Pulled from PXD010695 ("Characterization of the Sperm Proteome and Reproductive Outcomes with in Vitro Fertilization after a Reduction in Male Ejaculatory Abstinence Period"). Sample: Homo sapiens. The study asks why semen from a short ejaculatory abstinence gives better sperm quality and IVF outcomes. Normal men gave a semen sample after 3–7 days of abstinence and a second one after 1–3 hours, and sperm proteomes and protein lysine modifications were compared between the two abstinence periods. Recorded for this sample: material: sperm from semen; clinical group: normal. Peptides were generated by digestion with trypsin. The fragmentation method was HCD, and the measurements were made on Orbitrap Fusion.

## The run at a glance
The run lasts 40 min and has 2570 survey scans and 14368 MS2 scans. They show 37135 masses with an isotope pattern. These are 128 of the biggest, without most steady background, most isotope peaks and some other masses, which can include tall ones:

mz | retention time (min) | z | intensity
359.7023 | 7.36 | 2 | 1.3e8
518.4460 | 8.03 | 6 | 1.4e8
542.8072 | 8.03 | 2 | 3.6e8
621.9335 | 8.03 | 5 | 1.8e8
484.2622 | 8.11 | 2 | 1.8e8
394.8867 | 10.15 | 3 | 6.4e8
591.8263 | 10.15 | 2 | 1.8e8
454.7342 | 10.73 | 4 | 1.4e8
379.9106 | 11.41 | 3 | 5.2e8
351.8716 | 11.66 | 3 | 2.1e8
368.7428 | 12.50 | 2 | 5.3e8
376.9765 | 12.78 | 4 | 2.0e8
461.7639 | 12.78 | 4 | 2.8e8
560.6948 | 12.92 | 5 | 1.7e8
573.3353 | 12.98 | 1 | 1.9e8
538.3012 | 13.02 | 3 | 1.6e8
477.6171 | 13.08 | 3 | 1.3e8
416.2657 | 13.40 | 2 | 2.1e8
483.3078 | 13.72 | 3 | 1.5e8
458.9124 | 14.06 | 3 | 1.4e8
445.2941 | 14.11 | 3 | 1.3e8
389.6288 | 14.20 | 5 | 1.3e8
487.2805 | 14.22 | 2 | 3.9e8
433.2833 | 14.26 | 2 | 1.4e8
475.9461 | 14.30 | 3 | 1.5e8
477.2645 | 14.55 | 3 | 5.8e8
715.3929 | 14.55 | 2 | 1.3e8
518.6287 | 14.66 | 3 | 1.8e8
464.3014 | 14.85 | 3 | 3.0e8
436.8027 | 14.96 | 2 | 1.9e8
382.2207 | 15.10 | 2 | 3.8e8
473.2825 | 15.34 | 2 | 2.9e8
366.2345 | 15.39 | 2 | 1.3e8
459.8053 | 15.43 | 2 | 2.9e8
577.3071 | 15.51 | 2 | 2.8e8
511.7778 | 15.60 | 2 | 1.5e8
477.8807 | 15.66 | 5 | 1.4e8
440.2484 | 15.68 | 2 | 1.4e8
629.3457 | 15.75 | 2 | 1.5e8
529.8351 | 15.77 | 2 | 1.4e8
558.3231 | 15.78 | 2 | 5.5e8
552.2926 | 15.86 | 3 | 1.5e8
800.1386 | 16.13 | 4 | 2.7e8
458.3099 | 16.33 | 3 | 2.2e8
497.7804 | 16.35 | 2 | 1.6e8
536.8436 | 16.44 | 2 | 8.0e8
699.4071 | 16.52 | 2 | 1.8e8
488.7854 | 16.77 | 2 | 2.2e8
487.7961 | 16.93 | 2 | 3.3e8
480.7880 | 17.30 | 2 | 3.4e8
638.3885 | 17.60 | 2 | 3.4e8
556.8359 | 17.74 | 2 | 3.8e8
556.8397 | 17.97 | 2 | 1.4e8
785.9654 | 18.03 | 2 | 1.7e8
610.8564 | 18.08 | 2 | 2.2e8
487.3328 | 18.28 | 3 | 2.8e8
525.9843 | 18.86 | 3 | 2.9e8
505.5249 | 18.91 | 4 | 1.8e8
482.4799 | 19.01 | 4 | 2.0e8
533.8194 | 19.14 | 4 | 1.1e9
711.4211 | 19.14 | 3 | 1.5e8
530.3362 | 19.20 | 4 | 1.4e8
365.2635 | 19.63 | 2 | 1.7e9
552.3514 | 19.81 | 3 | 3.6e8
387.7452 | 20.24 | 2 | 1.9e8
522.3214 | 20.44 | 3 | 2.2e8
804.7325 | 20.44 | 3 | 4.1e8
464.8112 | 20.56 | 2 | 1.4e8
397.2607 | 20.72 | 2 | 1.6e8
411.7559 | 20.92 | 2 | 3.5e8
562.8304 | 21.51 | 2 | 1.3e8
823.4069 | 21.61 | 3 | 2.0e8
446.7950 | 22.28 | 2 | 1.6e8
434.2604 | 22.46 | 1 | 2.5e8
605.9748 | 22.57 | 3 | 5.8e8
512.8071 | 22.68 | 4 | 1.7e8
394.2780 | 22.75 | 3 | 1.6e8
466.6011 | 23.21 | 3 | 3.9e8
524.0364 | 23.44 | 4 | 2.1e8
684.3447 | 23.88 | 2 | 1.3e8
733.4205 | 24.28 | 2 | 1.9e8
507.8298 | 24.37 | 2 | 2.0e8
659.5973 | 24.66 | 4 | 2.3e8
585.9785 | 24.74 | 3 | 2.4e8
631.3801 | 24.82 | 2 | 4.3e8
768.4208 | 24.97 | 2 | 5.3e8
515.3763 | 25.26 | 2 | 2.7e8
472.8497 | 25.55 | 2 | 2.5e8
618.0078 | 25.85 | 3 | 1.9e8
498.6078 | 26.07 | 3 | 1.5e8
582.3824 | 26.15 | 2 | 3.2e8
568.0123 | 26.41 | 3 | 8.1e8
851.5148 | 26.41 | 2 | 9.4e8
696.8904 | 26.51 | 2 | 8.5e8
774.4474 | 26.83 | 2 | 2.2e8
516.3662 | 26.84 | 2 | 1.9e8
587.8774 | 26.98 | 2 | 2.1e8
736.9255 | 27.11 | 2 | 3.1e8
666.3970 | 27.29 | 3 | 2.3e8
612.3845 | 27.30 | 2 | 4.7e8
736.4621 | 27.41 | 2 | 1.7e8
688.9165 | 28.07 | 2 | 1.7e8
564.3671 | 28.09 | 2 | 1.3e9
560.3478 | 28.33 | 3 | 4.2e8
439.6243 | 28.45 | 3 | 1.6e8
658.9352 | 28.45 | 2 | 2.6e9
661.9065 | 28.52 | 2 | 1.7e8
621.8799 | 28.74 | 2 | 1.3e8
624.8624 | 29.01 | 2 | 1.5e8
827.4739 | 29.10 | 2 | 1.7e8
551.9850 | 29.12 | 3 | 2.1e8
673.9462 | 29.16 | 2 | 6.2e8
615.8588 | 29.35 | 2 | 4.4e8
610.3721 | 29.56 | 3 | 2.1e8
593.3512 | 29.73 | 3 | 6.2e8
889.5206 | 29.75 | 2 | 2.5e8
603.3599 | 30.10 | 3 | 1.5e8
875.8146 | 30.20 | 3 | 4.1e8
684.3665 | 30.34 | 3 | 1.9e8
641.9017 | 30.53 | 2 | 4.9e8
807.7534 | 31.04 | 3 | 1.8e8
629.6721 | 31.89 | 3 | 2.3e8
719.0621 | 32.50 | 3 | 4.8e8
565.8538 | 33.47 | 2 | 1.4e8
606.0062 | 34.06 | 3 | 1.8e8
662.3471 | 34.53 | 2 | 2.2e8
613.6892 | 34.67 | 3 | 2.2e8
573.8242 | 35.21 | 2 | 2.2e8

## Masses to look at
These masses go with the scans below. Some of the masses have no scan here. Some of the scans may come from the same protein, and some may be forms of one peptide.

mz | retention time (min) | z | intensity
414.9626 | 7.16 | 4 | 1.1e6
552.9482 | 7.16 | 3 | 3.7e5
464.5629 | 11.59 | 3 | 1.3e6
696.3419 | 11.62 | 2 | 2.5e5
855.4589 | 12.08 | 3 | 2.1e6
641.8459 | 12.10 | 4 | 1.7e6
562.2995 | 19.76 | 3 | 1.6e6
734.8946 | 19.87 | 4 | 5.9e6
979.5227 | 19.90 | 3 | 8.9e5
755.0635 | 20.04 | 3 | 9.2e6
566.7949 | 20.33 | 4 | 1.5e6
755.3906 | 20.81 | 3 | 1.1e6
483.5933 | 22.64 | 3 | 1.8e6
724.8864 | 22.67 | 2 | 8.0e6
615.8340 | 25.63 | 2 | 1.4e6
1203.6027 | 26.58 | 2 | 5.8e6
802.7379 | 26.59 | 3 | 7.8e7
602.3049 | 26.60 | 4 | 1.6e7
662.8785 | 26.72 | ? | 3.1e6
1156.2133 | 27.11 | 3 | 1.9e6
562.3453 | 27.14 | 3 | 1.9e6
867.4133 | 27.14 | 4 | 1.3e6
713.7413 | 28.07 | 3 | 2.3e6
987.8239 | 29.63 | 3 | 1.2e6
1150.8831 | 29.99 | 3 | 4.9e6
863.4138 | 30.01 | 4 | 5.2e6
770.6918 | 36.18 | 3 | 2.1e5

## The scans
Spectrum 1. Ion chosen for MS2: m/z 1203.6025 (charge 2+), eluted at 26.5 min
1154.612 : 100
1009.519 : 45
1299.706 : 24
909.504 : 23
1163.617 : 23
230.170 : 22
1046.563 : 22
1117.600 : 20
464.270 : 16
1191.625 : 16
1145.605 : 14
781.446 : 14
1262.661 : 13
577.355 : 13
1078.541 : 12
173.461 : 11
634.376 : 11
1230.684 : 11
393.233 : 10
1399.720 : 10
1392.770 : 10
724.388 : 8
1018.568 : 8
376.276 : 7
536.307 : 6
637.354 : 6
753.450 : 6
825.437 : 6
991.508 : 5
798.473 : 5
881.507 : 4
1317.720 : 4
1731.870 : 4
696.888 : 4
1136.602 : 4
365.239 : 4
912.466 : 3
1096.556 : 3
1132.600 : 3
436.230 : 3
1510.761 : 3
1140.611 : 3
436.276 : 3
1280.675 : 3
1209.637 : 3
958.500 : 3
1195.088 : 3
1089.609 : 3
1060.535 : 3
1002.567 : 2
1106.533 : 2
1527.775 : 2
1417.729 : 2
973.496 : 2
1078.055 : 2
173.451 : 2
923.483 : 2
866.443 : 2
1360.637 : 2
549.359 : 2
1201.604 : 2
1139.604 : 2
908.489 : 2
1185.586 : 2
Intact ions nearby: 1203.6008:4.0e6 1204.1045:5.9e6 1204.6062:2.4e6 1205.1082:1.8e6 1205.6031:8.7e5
ID: [TMT6plex]-YALGFQHALS[Phospho]PSTSTC[Carbamidomethyl]K[TMT6plex]
Assignment confidence: 0.99
Source protein: A-kinase anchor protein 4 (AKAP4, Q5JQC9)
Fragment assignments: [(230.170, "intact tag"), (365.239, "a1"), (376.276, "y1"), (393.233, "b1"), (436.276, "a2"), (464.270, "b2"), (536.307, "y2"), (549.359, "a3"), (577.355, "b3"), (634.376, "b4"), (637.354, "y3"), (724.388, "y4"), (753.450, "a5"), (781.446, "b5"), (825.437, "y5"), (866.443, "y14-H3PO4(2+)"), (881.507, "a6"), (909.504, "b6"), (912.466, "y6"), (958.500, "y16-H3PO4(2+)"), (991.508, "y7-H2O"), (1009.519, "y7"), (1018.568, "a7"), (1046.563, "b7"), (1078.541, "y8-H3PO4"), (1089.609, "a8"), (1117.600, "b8"), (1154.612, "prec-H3PO4(2+)"), (1191.625, "y9-H3PO4"), (1195.088, "prec-NH3(2+)"), (1230.684, "b9"), (1262.661, "y10-H3PO4"), (1299.706, "b10-H3PO4"), (1360.637, "y10"), (1399.720, "y11-H3PO4"), (1527.775, "y12-H3PO4"), (1731.870, "y14-H3PO4")]

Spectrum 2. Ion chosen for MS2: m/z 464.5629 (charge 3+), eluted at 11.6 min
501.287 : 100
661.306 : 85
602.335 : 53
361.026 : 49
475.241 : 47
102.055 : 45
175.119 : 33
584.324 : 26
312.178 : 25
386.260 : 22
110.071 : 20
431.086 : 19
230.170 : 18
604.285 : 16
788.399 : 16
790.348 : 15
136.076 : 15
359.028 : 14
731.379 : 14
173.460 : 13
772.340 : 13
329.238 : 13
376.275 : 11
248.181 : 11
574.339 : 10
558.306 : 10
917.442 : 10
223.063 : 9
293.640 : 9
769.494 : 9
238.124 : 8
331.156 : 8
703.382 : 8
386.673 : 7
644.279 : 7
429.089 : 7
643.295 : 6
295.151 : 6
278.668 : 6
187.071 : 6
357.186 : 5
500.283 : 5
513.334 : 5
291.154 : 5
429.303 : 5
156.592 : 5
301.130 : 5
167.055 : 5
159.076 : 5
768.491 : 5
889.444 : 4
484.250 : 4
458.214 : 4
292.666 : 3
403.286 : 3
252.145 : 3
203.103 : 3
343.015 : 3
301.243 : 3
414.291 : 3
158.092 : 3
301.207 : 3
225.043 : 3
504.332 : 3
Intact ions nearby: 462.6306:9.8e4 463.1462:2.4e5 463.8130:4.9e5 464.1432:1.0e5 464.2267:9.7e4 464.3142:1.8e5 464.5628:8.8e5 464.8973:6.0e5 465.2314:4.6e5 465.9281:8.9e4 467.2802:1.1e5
ID: [TMT6plex]-VGDTEGEYHR
Assignment confidence: 0.99
Source protein: A-kinase anchor protein 4 (AKAP4, Q5JQC9)
Fragment assignments: [(102.055, "Imm-E"), (110.071, "Imm-H"), (136.076, "Imm-Y"), (156.592, "y2(2+)"), (158.092, "y1-NH3"), (159.076, "internal-EG-CO"), (175.119, "y1"), (187.071, "internal-EG"), (230.170, "intact tag"), (238.124, "y3(2+)"), (293.640, "y4-H2O(2+)"), (295.151, "y2-NH3"), (301.130, "internal-YH"), (301.243, "a1"), (312.178, "y2"), (329.238, "b1"), (331.156, "y5(2+)"), (386.260, "b2"), (386.673, "y6-H2O(2+)"), (458.214, "y3-NH3"), (475.241, "y3"), (501.287, "b3"), (574.339, "a4"), (584.324, "b4-H2O"), (602.335, "b4"), (604.285, "y4"), (643.295, "y5-H2O"), (644.279, "y5-NH3"), (661.306, "y5"), (703.382, "a5"), (731.379, "b5"), (772.340, "y6-H2O"), (788.399, "b6"), (790.348, "y6"), (889.444, "a7"), (917.442, "b7")]

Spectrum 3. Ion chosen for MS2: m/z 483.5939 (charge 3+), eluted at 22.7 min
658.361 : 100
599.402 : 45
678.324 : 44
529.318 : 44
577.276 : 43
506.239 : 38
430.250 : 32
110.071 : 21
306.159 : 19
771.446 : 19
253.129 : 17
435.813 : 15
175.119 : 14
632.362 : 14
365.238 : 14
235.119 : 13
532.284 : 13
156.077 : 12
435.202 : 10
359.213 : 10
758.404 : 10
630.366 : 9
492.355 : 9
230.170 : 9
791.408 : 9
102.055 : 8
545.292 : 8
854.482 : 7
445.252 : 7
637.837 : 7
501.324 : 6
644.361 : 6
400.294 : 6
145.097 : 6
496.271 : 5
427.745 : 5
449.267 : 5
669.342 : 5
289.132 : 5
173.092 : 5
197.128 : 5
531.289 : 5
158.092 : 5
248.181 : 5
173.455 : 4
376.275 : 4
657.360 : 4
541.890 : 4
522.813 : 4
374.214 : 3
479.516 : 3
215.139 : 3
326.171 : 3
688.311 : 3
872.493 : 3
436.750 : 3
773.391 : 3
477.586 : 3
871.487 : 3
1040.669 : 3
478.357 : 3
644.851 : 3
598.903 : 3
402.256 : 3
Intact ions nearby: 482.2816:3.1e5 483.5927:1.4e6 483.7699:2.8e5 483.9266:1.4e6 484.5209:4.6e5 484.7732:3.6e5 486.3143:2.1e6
ID: [TMT6plex]-EAVELTAAEMR
Assignment confidence: 0.99
Source protein: A-kinase anchor protein 4 (AKAP4, Q5JQC9)
Fragment assignments: [(102.055, "Imm-E"), (145.097, "internal-TA-CO"), (158.092, "y1-NH3"), (173.092, "internal-TA"), (175.119, "y1"), (197.128, "internal-LT-H2O"), (215.139, "internal-LT"), (230.170, "intact tag"), (289.132, "y2-NH3"), (306.159, "y2"), (359.213, "b1"), (402.256, "a2"), (430.250, "b2"), (435.202, "y3"), (477.586, "prec-H2O(3+)"), (501.324, "a3"), (506.239, "y4"), (529.318, "b3"), (577.276, "y5"), (630.366, "a4"), (658.361, "b4"), (678.324, "y6"), (771.446, "b5"), (773.391, "y7-H2O"), (791.408, "y7"), (854.482, "b6-H2O"), (872.493, "b6")]

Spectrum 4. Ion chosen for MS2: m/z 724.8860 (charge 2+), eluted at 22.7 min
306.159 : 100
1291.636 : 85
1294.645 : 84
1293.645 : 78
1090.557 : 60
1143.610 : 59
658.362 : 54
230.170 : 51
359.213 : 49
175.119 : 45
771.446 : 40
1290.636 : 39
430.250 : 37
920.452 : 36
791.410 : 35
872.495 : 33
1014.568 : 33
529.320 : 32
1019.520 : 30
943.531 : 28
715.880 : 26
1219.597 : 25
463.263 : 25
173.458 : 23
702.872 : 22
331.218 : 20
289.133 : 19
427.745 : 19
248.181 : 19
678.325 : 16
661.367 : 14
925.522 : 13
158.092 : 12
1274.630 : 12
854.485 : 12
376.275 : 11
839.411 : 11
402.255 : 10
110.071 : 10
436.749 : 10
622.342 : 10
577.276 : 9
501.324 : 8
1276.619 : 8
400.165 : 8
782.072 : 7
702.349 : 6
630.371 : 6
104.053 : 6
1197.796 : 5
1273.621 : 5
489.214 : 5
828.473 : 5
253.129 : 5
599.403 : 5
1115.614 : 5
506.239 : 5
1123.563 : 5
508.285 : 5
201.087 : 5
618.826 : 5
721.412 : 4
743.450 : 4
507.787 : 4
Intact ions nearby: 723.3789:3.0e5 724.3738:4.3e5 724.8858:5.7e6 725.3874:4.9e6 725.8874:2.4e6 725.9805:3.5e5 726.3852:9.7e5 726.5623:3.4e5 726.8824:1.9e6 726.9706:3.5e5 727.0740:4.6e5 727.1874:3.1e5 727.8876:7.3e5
The same neutral mass as scan 3, in a different charge state and at about the same time. The peaks in common include scan 3's b5, b6, y1, y2, y4, y5, y6 and y7.
ID: [TMT6plex]-EAVELTAAEMR
Assignment confidence: 0.99
Source protein: A-kinase anchor protein 4 (AKAP4, Q5JQC9)
Fragment assignments: [(104.053, "Imm-M"), (158.092, "y1-NH3"), (175.119, "y1"), (201.087, "internal-AE"), (230.170, "intact tag"), (289.133, "y2-NH3"), (306.159, "y2"), (331.218, "a1"), (359.213, "b1"), (402.255, "a2"), (430.250, "b2"), (489.214, "y4-NH3"), (501.324, "a3"), (506.239, "y4"), (529.320, "b3"), (577.276, "y5"), (630.371, "a4"), (658.362, "b4"), (678.325, "y6"), (715.880, "prec-H2O(2+)"), (743.450, "a5"), (771.446, "b5"), (791.410, "y7"), (854.485, "b6-H2O"), (872.495, "b6"), (920.452, "y8"), (925.522, "b7-H2O"), (943.531, "b7"), (1014.568, "b8"), (1019.520, "y9"), (1090.557, "y10"), (1115.614, "a9"), (1143.610, "b9")]

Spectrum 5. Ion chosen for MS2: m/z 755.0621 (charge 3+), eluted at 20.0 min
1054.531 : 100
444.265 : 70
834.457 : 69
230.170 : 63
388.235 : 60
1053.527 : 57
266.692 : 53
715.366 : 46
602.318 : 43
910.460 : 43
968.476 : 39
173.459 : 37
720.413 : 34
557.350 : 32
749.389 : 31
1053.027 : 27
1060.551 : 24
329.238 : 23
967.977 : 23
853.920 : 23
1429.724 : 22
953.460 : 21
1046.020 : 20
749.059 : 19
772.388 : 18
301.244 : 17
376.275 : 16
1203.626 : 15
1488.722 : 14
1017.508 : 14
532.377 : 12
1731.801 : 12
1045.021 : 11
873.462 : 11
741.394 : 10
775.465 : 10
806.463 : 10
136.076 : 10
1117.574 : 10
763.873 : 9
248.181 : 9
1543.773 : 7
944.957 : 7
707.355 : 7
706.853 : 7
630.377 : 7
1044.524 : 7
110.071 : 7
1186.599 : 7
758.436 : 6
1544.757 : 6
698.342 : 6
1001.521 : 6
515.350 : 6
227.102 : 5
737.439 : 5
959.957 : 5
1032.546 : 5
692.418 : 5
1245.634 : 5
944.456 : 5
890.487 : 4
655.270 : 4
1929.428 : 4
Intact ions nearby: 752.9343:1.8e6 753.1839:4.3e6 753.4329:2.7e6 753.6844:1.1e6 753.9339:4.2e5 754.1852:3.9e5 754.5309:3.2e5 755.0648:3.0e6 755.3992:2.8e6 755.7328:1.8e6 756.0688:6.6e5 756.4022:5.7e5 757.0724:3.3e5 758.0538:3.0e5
ID: [TMT6plex]-VDLYNPEGQQDQDRK[TMT6plex]
Assignment confidence: 0.99
Source protein: A-kinase anchor protein 4 (AKAP4, Q5JQC9)
Fragment assignments: [(136.076, "Imm-Y"), (227.102, "internal-PE"), (230.170, "intact tag"), (266.692, "y2(2+)"), (301.244, "a1"), (329.238, "b1"), (376.275, "y1"), (388.235, "y4(2+)"), (444.265, "b2"), (515.350, "y2-NH3"), (532.377, "y2"), (557.350, "b3"), (602.318, "y8(2+)"), (630.377, "y3-NH3"), (655.270, "internal-PEGQQD"), (692.418, "a4"), (706.853, "y10-NH3(2+)"), (707.355, "y10-NH3(2+)+i"), (715.366, "y10(2+)"), (720.413, "b4"), (749.059, "prec-H2O(3+)"), (749.389, "prec-NH3(3+)"), (758.436, "y4-NH3"), (763.873, "y11-NH3(2+)"), (772.388, "y11(2+)"), (775.465, "y4"), (806.463, "a5"), (834.457, "b5"), (853.920, "y12(2+)"), (873.462, "y5-NH3"), (890.487, "y5"), (910.460, "y13(2+)"), (944.456, "b14(2+)"), (944.957, "b14(2+)+i"), (967.977, "y14(2+)"), (968.476, "y14(2+)+i"), (1001.521, "y6-NH3"), (1060.551, "b7"), (1117.574, "b8"), (1186.599, "y8-NH3"), (1203.626, "y8"), (1245.634, "b9"), (1429.724, "y10"), (1488.722, "b11"), (1543.773, "y11"), (1731.801, "b13")]

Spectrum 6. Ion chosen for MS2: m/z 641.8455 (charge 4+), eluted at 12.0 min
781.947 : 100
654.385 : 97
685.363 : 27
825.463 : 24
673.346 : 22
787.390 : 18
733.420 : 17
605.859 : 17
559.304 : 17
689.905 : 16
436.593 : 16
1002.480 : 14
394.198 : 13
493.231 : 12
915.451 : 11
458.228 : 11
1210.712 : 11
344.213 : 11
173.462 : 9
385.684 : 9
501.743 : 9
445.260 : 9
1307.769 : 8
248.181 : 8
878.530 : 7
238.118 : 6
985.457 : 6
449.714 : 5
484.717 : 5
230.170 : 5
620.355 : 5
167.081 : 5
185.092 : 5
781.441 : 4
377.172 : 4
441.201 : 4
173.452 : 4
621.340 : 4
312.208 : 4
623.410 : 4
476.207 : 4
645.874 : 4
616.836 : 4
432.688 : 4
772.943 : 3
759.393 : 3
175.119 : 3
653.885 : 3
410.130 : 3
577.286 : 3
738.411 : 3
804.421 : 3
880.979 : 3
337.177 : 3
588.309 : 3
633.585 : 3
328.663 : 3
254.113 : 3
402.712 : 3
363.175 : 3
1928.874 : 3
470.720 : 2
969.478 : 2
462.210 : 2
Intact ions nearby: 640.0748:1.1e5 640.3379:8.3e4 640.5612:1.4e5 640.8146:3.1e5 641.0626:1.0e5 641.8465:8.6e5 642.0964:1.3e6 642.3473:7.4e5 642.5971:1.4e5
ID: [TMT6plex]-NTNNNQSPSAPPAK[TMT6plex]PPSTQR
Assignment confidence: 0.99
Source protein: A-kinase anchor protein 4 (AKAP4, Q5JQC9)
Fragment assignments: [(167.081, "internal-SP-H2O"), (175.119, "y1"), (185.092, "internal-SP"), (230.170, "intact tag"), (344.213, "b1"), (436.593, "y10(3+)"), (445.260, "b2"), (559.304, "b3"), (588.309, "y5"), (605.859, "y9(2+)"), (623.410, "internal-PPAK[TMT6plex]"), (645.874, "y10-NH3(2+)"), (654.385, "y10(2+)"), (673.346, "b4"), (685.363, "y6"), (689.905, "y11(2+)"), (733.420, "y12(2+)"), (759.393, "a5"), (772.943, "y13-H2O(2+)"), (781.947, "y13(2+)"), (787.390, "b5"), (825.463, "y14(2+)"), (880.979, "y15-NH3(2+)"), (915.451, "b6"), (985.457, "b7-NH3"), (1002.480, "b7"), (1210.712, "y9"), (1307.769, "y10")]

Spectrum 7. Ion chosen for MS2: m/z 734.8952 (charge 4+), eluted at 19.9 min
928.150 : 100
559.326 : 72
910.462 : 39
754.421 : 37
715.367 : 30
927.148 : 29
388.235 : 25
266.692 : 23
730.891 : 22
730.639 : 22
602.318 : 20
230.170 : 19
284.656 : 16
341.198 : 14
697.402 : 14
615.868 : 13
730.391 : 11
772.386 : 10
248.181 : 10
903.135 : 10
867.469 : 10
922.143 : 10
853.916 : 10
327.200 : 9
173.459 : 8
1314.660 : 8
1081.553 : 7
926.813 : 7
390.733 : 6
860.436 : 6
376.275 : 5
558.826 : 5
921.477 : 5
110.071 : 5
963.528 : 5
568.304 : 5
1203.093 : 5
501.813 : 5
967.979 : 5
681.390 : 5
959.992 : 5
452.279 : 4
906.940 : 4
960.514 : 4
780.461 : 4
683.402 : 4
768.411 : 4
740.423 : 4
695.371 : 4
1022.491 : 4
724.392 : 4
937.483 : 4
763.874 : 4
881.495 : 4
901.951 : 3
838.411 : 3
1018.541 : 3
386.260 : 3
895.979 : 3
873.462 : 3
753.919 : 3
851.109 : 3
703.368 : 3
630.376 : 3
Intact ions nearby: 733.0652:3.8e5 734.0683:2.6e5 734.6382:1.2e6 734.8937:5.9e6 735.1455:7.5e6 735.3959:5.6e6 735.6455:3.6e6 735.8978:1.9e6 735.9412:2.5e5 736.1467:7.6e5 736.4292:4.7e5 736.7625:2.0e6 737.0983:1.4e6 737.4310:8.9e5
Against scan 5, this peptide measures about 673.39 Da heavier. The peaks in common include that scan's y2(2+), y4(2+), y8(2+), y10(2+), y11(2+), y12(2+), y13(2+) and y14(2+).
ID: [TMT6plex]-GVC[Carbamidomethyl]K[TMT6plex]VDLYNPEGQQDQDRK[TMT6plex]
Assignment confidence: 0.99
Source protein: A-kinase anchor protein 4 (AKAP4, Q5JQC9)
Fragment assignments: [(230.170, "intact tag"), (266.692, "y2(2+)"), (376.275, "y1"), (386.260, "b2"), (388.235, "y4(2+)"), (452.279, "b4(2+)"), (501.813, "b5(2+)"), (559.326, "b6(2+)"), (602.318, "y8(2+)"), (615.868, "b7(2+)"), (630.376, "y3-NH3"), (697.402, "b8(2+)"), (715.367, "y10(2+)"), (730.391, "prec-H2O(4+)"), (730.639, "prec-NH3(4+)"), (730.891, "prec-NH3(4+)+i"), (754.421, "b9(2+)"), (763.874, "y11-NH3(2+)"), (772.386, "y11(2+)"), (851.109, "y17(3+)"), (853.916, "y12(2+)"), (867.469, "b11(2+)"), (873.462, "y5-NH3"), (895.979, "b12(2+)"), (901.951, "y13-NH3(2+)"), (910.462, "y13(2+)"), (967.979, "y14(2+)"), (1018.541, "y6"), (1081.553, "b15(2+)"), (1203.093, "b17(2+)"), (1314.660, "y9-H2O")]

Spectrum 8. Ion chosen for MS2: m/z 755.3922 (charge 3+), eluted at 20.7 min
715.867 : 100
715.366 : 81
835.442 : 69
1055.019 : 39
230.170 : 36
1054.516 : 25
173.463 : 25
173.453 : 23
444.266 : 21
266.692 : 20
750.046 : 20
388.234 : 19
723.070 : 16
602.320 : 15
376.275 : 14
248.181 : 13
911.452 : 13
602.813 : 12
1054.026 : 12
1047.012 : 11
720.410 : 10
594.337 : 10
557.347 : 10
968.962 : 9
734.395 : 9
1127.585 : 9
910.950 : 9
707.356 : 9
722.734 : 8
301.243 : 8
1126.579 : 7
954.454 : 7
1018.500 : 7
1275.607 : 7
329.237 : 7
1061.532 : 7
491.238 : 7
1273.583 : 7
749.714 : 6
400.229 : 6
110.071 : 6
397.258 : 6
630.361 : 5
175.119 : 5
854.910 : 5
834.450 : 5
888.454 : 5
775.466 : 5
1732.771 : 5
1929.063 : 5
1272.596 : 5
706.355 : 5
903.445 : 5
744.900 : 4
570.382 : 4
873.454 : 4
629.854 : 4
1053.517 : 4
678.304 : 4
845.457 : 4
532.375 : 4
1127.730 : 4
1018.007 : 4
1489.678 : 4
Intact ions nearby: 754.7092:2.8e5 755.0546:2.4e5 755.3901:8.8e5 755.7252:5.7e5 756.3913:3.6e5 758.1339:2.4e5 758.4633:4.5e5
Against scan 5, the neutral mass is about 0.99 Da heavier. Recurring here: that scan's b4, y1, y2, y2(2+), y4, y4(2+), y8(2+) and y10(2+). Shifted by that mass, divided by the ion's charge: scan 5's b5 to 835.442, b7 to 1061.532, b13 to 1732.771, y13(2+) to 910.950.
ID: [TMT6plex]-VDLYN[Deamidated]PEGQQDQDRK[TMT6plex]
Assignment confidence: 0.99
Source protein: A-kinase anchor protein 4 (AKAP4, Q5JQC9)
Fragment assignments: [(230.170, "intact tag"), (266.692, "y2(2+)"), (301.243, "a1"), (329.237, "b1"), (376.275, "y1"), (388.234, "y4(2+)"), (444.266, "b2"), (532.375, "y2"), (557.347, "b3"), (602.320, "y8(2+)"), (706.355, "y10-H2O(2+)"), (715.366, "y10(2+)"), (715.867, "y10(2+)+i"), (720.410, "b4"), (749.714, "prec-NH3(3+)"), (775.466, "y4"), (835.442, "b5"), (873.454, "y5-NH3"), (910.950, "y13(2+)"), (911.452, "y13(2+)+i"), (1061.532, "b7"), (1489.678, "b11"), (1732.771, "b13")]

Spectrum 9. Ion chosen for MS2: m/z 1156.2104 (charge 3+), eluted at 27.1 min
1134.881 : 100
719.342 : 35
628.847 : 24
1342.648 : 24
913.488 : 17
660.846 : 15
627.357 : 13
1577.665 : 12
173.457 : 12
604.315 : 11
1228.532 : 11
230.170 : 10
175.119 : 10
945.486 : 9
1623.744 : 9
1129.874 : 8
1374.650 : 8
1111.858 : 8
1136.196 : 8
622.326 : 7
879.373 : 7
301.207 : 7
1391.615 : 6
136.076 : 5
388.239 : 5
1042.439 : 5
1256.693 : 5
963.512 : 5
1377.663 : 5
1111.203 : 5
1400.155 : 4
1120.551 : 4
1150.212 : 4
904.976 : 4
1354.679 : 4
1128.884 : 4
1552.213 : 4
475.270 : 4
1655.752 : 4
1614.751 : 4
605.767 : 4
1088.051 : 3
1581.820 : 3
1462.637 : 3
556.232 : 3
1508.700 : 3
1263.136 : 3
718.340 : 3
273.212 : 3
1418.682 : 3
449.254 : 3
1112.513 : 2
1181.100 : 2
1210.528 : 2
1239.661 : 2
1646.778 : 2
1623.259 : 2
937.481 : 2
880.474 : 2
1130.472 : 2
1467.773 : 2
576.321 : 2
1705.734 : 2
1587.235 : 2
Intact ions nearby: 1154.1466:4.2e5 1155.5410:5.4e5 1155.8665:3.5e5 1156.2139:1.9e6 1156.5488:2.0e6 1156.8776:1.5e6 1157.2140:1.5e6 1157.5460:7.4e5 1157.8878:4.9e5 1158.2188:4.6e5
ID: [TMT6plex]-ASSEN[Deamidated]C[Carbamidomethyl]YSVYADQVNIDYLM[Oxidation]NRPQNLR
Assignment confidence: 0.99
Source protein: A-kinase anchor protein 4 (AKAP4, Q5JQC9)
Fragment assignments: [(136.076, "Imm-Y"), (175.119, "y1"), (230.170, "intact tag"), (273.212, "a1"), (301.207, "b1"), (388.239, "b2"), (449.254, "y7(2+)"), (475.270, "b3"), (576.321, "a4"), (604.315, "b4"), (627.357, "y5"), (628.847, "y10-CH4SO(2+)"), (660.846, "y10(2+)"), (719.342, "b5"), (879.373, "b6"), (880.474, "y7-NH3"), (913.488, "y15-CH4SO(2+)"), (945.486, "y15(2+)"), (1042.439, "b7"), (1134.881, "prec-CH4SO(3+)"), (1150.212, "prec-H2O(3+)"), (1210.528, "b9-H2O"), (1228.532, "b9"), (1256.693, "y10-CH4SO"), (1342.648, "y22-CH4SO(2+)"), (1374.650, "y22(2+)"), (1418.682, "y11-NH3"), (1462.637, "b11"), (1577.665, "b12"), (1705.734, "b13")]

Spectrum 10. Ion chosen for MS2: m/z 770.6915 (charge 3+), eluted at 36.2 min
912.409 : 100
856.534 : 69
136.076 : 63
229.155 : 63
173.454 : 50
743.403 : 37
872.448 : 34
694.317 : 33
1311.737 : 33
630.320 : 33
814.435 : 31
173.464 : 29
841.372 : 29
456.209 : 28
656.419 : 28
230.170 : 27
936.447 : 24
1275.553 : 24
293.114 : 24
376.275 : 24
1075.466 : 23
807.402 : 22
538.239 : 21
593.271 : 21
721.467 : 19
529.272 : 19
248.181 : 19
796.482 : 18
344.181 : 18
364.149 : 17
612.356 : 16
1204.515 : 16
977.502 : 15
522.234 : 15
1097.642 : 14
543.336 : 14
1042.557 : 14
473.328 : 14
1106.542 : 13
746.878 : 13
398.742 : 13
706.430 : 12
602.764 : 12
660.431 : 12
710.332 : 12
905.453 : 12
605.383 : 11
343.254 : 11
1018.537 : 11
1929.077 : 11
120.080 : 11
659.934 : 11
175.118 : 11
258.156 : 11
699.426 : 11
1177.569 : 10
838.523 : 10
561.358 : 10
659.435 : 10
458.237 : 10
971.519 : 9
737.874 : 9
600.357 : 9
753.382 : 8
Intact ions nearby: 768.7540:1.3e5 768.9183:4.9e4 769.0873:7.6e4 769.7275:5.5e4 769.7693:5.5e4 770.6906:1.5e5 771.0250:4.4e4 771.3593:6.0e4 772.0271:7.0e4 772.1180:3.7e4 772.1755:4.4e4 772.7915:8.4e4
ID: [TMT6plex]-IAS[Phospho]EMAYEAVELTAAEM[Oxidation]R
Assignment confidence: 0.95
Source protein: A-kinase anchor protein 4 (AKAP4, Q5JQC9)
Fragment assignments: [(136.076, "Imm-Y"), (175.118, "y1"), (230.170, "intact tag"), (258.156, "y2-CH4SO"), (343.254, "b1"), (344.181, "internal-ELT"), (364.149, "internal-AYE"), (458.237, "y4-CH4SO"), (522.234, "y4"), (529.272, "y5-CH4SO"), (593.271, "y5"), (612.356, "b4-H3PO4"), (630.320, "y6-CH4SO"), (694.317, "y6"), (710.332, "b4"), (743.403, "y7-CH4SO"), (807.402, "y7"), (814.435, "b6-H3PO4"), (841.372, "b5"), (872.448, "y8-CH4SO"), (912.409, "b6"), (936.447, "y8"), (971.519, "y9-CH4SO"), (977.502, "b7-H3PO4"), (1042.557, "y10-CH4SO"), (1075.466, "b7"), (1106.542, "y10"), (1177.569, "b9-H3PO4"), (1204.515, "b8"), (1275.553, "b9")]

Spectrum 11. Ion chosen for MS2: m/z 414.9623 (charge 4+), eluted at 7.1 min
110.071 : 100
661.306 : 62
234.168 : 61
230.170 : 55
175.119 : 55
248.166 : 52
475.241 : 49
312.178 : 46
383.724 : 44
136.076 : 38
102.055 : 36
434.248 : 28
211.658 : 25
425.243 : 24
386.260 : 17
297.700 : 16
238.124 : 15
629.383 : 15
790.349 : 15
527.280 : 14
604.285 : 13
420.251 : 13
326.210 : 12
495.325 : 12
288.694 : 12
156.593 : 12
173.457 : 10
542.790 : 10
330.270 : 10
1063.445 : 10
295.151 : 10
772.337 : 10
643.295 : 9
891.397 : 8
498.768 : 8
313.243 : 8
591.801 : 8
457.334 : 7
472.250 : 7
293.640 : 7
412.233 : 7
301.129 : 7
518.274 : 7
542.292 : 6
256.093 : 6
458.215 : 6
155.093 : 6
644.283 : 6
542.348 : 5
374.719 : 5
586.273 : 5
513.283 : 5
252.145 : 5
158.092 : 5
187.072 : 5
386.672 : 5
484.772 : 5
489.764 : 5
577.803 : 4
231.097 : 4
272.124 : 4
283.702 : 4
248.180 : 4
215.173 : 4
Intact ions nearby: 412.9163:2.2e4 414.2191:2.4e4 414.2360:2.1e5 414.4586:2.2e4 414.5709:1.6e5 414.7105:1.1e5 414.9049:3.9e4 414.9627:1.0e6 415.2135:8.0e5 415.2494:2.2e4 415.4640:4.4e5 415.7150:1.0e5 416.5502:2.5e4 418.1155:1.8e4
Compared with scan 2, this peptide measures about 265.15 Da heavier. The peaks in common include scan 2's y1, y2, y2(2+), y3, y3(2+), y4, y5 and y6.
ID: HK[TMT6plex]VGDTEGEYHR
Assignment confidence: 0.99
Source protein: A-kinase anchor protein 4 (AKAP4, Q5JQC9)
Fragment assignments: [(102.055, "Imm-E"), (110.071, "Imm-H"), (136.076, "Imm-Y"), (156.593, "y2(2+)"), (158.092, "y1-NH3"), (175.119, "y1"), (187.072, "internal-EG"), (230.170, "intact tag"), (231.097, "internal-TE"), (238.124, "y3(2+)"), (248.166, "b2(2+)"), (272.124, "internal-VGD"), (288.694, "b3-H2O(2+)"), (293.640, "y4-H2O(2+)"), (295.151, "y2-NH3"), (297.700, "b3(2+)"), (301.129, "internal-YH"), (312.178, "y2"), (326.210, "b4(2+)"), (374.719, "b5-H2O(2+)"), (383.724, "b5(2+)"), (386.672, "y6-H2O(2+)"), (425.243, "b6-H2O(2+)"), (434.248, "b6(2+)"), (457.334, "internal-K[TMT6plex]V"), (458.215, "y3-NH3"), (475.241, "y3"), (489.764, "b7-H2O(2+)"), (495.325, "b2"), (498.768, "b7(2+)"), (518.274, "b8-H2O(2+)"), (527.280, "b8(2+)"), (586.273, "y4-H2O"), (591.801, "b9(2+)"), (604.285, "y4"), (629.383, "internal-K[TMT6plex]VGD"), (643.295, "y5-H2O"), (644.283, "y5-NH3"), (661.306, "y5"), (772.337, "y6-H2O"), (790.349, "y6"), (891.397, "y7"), (1063.445, "y9")]

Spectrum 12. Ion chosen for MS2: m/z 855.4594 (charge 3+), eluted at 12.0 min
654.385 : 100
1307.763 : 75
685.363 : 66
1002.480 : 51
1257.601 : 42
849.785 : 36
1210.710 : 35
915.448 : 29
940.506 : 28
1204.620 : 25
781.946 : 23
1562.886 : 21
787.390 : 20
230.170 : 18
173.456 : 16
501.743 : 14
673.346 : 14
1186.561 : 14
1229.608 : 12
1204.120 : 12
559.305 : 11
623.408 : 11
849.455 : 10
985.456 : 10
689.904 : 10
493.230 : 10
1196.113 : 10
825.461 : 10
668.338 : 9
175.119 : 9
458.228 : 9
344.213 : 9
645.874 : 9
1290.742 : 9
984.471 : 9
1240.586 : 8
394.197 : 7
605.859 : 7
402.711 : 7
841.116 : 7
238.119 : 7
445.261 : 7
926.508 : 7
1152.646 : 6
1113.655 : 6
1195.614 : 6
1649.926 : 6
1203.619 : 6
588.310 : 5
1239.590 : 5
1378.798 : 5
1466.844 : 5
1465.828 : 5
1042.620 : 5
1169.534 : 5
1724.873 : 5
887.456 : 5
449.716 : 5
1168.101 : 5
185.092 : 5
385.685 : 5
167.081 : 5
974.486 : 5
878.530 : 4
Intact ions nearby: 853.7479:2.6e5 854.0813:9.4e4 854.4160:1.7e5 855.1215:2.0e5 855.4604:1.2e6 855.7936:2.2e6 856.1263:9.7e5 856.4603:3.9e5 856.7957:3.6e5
Same neutral mass as scan 6, in a different charge state and at about the same time. The peaks in common include scan 6's y6, y9, y9(2+), y10, y10(2+), y11(2+), y13(2+) and y14(2+).
ID: [TMT6plex]-NTNNNQSPSAPPAK[TMT6plex]PPSTQR
Assignment confidence: 0.99
Source protein: A-kinase anchor protein 4 (AKAP4, Q5JQC9)
Fragment assignments: [(167.081, "internal-SP-H2O"), (175.119, "y1"), (185.092, "internal-SP"), (230.170, "intact tag"), (344.213, "b1"), (445.261, "b2"), (559.305, "b3"), (588.310, "y5"), (605.859, "y9(2+)"), (623.408, "internal-PPAK[TMT6plex]"), (645.874, "y10-NH3(2+)"), (654.385, "y10(2+)"), (668.338, "y6-NH3"), (673.346, "b4"), (685.363, "y6"), (689.904, "y11(2+)"), (781.946, "y13(2+)"), (787.390, "b5"), (825.461, "y14(2+)"), (849.455, "prec-H2O(3+)"), (849.785, "prec-NH3(3+)"), (887.456, "a6"), (915.448, "b6"), (940.506, "b14(2+)"), (974.486, "a7"), (984.471, "b7-H2O"), (985.456, "b7-NH3"), (1002.480, "b7"), (1042.620, "y7"), (1113.655, "y8"), (1169.534, "b9-NH3"), (1186.561, "b9"), (1210.710, "y9"), (1229.608, "a10"), (1239.590, "b10-H2O"), (1240.586, "b10-NH3"), (1257.601, "b10"), (1290.742, "y10-NH3"), (1307.763, "y10"), (1378.798, "y11"), (1465.828, "y12"), (1562.886, "y13"), (1649.926, "y14")]

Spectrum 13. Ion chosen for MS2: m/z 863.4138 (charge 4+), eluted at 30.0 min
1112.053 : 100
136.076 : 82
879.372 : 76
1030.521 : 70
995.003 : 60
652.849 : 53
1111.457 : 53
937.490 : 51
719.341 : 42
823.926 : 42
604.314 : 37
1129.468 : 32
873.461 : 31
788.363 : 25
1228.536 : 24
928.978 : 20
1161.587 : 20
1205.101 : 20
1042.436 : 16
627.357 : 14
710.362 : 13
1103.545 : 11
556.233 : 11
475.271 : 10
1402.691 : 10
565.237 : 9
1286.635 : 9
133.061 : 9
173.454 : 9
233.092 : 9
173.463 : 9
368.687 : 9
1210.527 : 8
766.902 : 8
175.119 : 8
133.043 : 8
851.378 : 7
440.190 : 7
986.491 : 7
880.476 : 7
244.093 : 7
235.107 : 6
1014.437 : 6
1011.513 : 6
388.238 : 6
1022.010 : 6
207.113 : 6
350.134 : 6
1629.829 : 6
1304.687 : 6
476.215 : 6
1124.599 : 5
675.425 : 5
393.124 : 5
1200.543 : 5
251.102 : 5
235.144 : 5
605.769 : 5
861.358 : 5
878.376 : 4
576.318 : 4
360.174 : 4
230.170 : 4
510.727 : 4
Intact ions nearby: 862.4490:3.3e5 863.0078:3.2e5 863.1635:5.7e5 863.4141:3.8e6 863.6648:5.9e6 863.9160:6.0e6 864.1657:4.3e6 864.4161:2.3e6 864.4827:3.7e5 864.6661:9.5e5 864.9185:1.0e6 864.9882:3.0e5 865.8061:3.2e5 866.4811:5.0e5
Relative to scan 9, the neutral mass is about 15.98 Da lighter. Recurring here: that scan's b3, b4, b5, b6, b7, b9, y1 and y5. Moved by the same mass, divided by the ion's charge: scan 9's y10(2+) to 652.849, y15(2+) to 937.490.
ID: [TMT6plex]-ASSEN[Deamidated]C[Carbamidomethyl]YSVYADQVNIDYLMNRPQNLR
Assignment confidence: 0.99
Source protein: A-kinase anchor protein 4 (AKAP4, Q5JQC9)
Fragment assignments: [(133.043, "Imm-C(cam)"), (136.076, "Imm-Y"), (175.119, "y1"), (207.113, "internal-YA-CO"), (230.170, "intact tag"), (233.092, "internal-YS-H2O"), (235.107, "internal-YA"), (244.093, "internal-DQ"), (251.102, "internal-YS"), (350.134, "internal-YAD"), (388.238, "b2"), (475.271, "b3"), (576.318, "a4"), (604.314, "b4"), (627.357, "y5"), (652.849, "y10(2+)"), (710.362, "y11(2+)"), (719.341, "b5"), (766.902, "y12(2+)"), (788.363, "y26(4+)"), (823.926, "y13(2+)"), (851.378, "a6"), (861.358, "b6-H2O"), (873.461, "y14(2+)"), (879.372, "b6"), (880.476, "y7-NH3"), (928.978, "y15-NH3(2+)"), (937.490, "y15(2+)"), (986.491, "y16-NH3(2+)"), (995.003, "y16(2+)"), (1011.513, "y8-NH3"), (1014.437, "a7"), (1022.010, "y17-NH3(2+)"), (1030.521, "y17(2+)"), (1042.436, "b7"), (1103.545, "y18-NH3(2+)"), (1111.457, "b8-H2O"), (1112.053, "y18(2+)"), (1124.599, "y9-NH3"), (1129.468, "b8"), (1161.587, "y19(2+)"), (1200.543, "a9"), (1205.101, "y20(2+)"), (1210.527, "b9-H2O"), (1228.536, "b9"), (1286.635, "y21(2+)"), (1304.687, "y10"), (1402.691, "y11-NH3"), (1629.829, "y13-NH3")]

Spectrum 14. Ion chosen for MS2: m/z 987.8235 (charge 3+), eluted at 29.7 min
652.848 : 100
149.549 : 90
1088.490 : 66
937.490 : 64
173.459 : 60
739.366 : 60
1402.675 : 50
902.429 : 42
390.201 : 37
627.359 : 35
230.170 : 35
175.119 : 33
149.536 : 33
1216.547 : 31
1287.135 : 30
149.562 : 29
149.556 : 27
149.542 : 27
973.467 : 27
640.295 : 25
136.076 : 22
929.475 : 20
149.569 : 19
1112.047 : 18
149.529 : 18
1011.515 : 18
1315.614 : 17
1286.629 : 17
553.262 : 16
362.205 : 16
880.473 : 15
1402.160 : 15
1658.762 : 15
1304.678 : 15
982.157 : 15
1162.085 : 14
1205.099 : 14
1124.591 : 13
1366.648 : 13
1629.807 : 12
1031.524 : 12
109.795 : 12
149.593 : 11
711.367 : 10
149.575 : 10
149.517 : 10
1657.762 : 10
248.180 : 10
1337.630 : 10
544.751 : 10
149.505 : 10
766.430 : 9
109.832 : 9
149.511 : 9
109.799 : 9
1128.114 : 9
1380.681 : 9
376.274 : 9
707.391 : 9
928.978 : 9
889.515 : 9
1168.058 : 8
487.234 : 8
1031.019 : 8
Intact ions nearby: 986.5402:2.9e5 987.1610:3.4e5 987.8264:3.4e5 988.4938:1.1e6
Relative to scan 13, this peptide measures about 489.18 Da lighter. Recurring here: scan 13's y1, y5, y10, y10(2+), y15(2+), y18(2+), y20(2+) and y21(2+). Shifted by that mass: that scan's b6 to 390.201 (b1 here), b7 to 553.262 (b2 here), b8 to 640.295 (b3 here), b9 to 739.366 (b4 here).
ID: [TMT6plex]-C[Carbamidomethyl]YSVYADQVNIDYLMNRPQNLR
Assignment confidence: 0.99
Source protein: A-kinase anchor protein 4 (AKAP4, Q5JQC9)
Fragment assignments: [(136.076, "Imm-Y"), (175.119, "y1"), (230.170, "intact tag"), (362.205, "a1"), (390.201, "b1"), (553.262, "b2"), (627.359, "y5"), (640.295, "b3"), (652.848, "y10(2+)"), (711.367, "a4"), (739.366, "b4"), (766.430, "y6-NH3"), (880.473, "y7-NH3"), (902.429, "b5"), (928.978, "y15-NH3(2+)"), (937.490, "y15(2+)"), (973.467, "b6"), (982.157, "prec-NH3(3+)"), (1011.515, "y8-NH3"), (1088.490, "b7"), (1112.047, "y18(2+)"), (1124.591, "y9-NH3"), (1168.058, "b17(2+)"), (1205.099, "y20(2+)"), (1216.547, "b8"), (1286.629, "y21(2+)"), (1287.135, "y21(2+)+i"), (1304.678, "y10"), (1315.614, "b9"), (1337.630, "b20(2+)"), (1402.675, "y11-NH3"), (1629.807, "y13-NH3"), (1657.762, "b12"), (1658.762, "b12+i")]

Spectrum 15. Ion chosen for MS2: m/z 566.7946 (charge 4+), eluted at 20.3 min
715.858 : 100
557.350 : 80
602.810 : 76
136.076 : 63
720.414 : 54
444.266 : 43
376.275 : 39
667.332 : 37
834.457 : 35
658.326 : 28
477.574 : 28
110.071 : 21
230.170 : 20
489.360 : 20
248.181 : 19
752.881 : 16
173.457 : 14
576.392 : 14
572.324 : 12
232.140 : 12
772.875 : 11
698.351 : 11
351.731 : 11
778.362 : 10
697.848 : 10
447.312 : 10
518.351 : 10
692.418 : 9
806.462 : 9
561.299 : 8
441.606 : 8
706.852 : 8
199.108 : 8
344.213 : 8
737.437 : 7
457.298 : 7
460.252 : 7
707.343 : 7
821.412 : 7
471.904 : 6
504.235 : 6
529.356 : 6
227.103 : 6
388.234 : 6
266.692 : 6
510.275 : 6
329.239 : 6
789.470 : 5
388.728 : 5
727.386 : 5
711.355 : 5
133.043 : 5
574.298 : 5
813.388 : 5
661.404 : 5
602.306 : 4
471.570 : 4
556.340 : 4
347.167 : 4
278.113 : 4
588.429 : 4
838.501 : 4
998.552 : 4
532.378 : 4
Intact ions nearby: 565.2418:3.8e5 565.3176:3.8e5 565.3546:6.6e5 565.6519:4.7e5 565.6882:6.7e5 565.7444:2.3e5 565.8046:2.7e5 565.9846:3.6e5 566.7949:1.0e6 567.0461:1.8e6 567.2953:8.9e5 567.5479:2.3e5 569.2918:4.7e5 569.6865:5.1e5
ID: [TMT6plex]-VDLYNPEGQQ[Deamidated]DQDRK[TMT6plex]
Assignment confidence: 0.45
Lower-ranked matches: [TMT6plex]-VDLYNPEGQQDQ[Deamidated]DRK[TMT6plex] (prob. 0.30); [TMT6plex]-VDLYNPEGQ[Deamidated]QDQDRK[TMT6plex] (prob. 0.20)
Same sequence; the site is what is uncertain.
Source protein: A-kinase anchor protein 4 (AKAP4, Q5JQC9)
Fragment assignments, taking the likeliest candidate: [(136.076, "Imm-Y"), (199.108, "internal-PE-CO"), (227.103, "internal-PE"), (230.170, "intact tag"), (266.692, "y2(2+)"), (278.113, "internal-YN"), (329.239, "b1"), (376.275, "y1"), (388.234, "y4(2+)"), (444.266, "b2"), (477.574, "y10(3+)"), (510.275, "y6(2+)"), (529.356, "a3"), (532.378, "y2"), (557.350, "b3"), (574.298, "y7(2+)"), (602.810, "y8(2+)"), (658.326, "y9-H2O(2+)"), (667.332, "y9(2+)"), (692.418, "a4"), (706.852, "y10-H2O(2+)"), (707.343, "y10-NH3(2+)"), (715.858, "y10(2+)"), (720.414, "b4"), (772.875, "y11(2+)"), (806.462, "a5"), (834.457, "b5")]

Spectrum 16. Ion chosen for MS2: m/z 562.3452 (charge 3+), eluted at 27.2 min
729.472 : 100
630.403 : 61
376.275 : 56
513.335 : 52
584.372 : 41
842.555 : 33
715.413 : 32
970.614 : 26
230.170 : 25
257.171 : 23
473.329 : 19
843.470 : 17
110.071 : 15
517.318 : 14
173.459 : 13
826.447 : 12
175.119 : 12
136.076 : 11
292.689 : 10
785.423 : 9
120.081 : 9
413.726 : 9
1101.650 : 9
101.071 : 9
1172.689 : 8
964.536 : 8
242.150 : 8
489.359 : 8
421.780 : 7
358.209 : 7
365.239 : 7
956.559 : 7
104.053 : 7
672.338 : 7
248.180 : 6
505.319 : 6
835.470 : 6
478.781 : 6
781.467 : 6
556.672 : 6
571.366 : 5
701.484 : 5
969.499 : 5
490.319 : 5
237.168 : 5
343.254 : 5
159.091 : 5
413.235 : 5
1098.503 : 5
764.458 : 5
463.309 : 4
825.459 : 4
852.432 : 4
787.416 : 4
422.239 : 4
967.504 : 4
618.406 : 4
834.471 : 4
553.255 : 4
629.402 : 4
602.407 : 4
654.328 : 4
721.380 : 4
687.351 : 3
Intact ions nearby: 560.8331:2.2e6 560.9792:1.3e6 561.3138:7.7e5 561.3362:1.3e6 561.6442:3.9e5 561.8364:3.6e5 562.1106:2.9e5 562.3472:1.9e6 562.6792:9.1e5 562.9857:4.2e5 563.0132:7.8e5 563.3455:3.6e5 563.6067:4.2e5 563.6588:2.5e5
ID: [TMT6plex]-LSSLVIQMAHK[TMT6plex]
Assignment confidence: 0.99
Source protein: A-kinase anchor protein 4 (AKAP4, Q5JQC9)
Fragment assignments: [(101.071, "Imm-Q"), (104.053, "Imm-M"), (110.071, "Imm-H"), (230.170, "intact tag"), (242.150, "internal-IQ"), (257.171, "y2(2+)"), (292.689, "y3(2+)"), (343.254, "b1"), (358.209, "y4(2+)"), (376.275, "y1"), (413.726, "y5-NH3(2+)"), (422.239, "y5(2+)"), (478.781, "y6(2+)"), (513.335, "y2"), (517.318, "b3"), (556.672, "prec-NH3(3+)"), (584.372, "y3"), (602.407, "a4"), (630.403, "b4"), (715.413, "y4"), (729.472, "b5"), (826.447, "y5-NH3"), (842.555, "b6"), (843.470, "y5"), (956.559, "y6"), (970.614, "b7"), (1101.650, "b8"), (1172.689, "b9")]

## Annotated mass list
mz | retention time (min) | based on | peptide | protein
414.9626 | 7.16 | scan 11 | HK[TMT6plex]VGDTEGEYHR | AKAP4
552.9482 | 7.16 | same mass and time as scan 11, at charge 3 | HK[TMT6plex]VGDTEGEYHR | AKAP4
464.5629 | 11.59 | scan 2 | [TMT6plex]-VGDTEGEYHR | AKAP4
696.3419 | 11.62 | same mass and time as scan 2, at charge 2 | [TMT6plex]-VGDTEGEYHR | AKAP4
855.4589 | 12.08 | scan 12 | [TMT6plex]-NTNNNQSPSAPPAK[TMT6plex]PPSTQR | AKAP4
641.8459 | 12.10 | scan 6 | [TMT6plex]-NTNNNQSPSAPPAK[TMT6plex]PPSTQR | AKAP4
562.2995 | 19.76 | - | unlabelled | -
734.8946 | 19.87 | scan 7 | [TMT6plex]-GVC[Carbamidomethyl]K[TMT6plex]VDLYNPEGQQDQDRK[TMT6plex] | AKAP4
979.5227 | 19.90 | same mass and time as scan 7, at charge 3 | [TMT6plex]-GVC[Carbamidomethyl]K[TMT6plex]VDLYNPEGQQDQDRK[TMT6plex] | AKAP4
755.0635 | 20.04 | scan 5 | [TMT6plex]-VDLYNPEGQQDQDRK[TMT6plex] | AKAP4
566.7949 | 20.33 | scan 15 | [TMT6plex]-VDLYNPEGQQ[Deamidated]DQDRK[TMT6plex] (site uncertain) | AKAP4
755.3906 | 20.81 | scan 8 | [TMT6plex]-VDLYN[Deamidated]PEGQQDQDRK[TMT6plex] | AKAP4
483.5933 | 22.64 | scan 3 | [TMT6plex]-EAVELTAAEMR | AKAP4
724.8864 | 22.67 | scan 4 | [TMT6plex]-EAVELTAAEMR | AKAP4
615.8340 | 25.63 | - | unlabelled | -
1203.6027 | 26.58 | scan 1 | [TMT6plex]-YALGFQHALS[Phospho]PSTSTC[Carbamidomethyl]K[TMT6plex] | AKAP4
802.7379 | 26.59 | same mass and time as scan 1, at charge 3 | [TMT6plex]-YALGFQHALS[Phospho]PSTSTC[Carbamidomethyl]K[TMT6plex] | AKAP4
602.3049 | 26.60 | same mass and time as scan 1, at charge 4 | [TMT6plex]-YALGFQHALS[Phospho]PSTSTC[Carbamidomethyl]K[TMT6plex] | AKAP4
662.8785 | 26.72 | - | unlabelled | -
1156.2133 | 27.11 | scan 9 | [TMT6plex]-ASSEN[Deamidated]C[Carbamidomethyl]YSVYADQVNIDYLM[Oxidation]NRPQNLR | AKAP4
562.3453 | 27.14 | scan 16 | [TMT6plex]-LSSLVIQMAHK[TMT6plex] | AKAP4
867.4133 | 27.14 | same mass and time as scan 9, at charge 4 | [TMT6plex]-ASSEN[Deamidated]C[Carbamidomethyl]YSVYADQVNIDYLM[Oxidation]NRPQNLR | AKAP4
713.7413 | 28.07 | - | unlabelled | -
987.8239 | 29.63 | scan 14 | [TMT6plex]-C[Carbamidomethyl]YSVYADQVNIDYLMNRPQNLR | AKAP4
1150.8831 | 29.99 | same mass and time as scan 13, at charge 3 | [TMT6plex]-ASSEN[Deamidated]C[Carbamidomethyl]YSVYADQVNIDYLMNRPQNLR | AKAP4
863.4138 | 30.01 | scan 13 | [TMT6plex]-ASSEN[Deamidated]C[Carbamidomethyl]YSVYADQVNIDYLMNRPQNLR | AKAP4
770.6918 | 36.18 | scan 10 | [TMT6plex]-IAS[Phospho]EMAYEAVELTAAEM[Oxidation]R | AKAP4

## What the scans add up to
- Scans 1, 2, 3, 4, 5, 6, 7, 8, 9, 10, 11, 12, 13, 14, 15 and 16: 11 peptides of A-kinase anchor protein 4 (AKAP4, Q5JQC9). These scans cover residues 22-40, 121-176, 184-203, 224-234 and 270-287 of its 854 residues.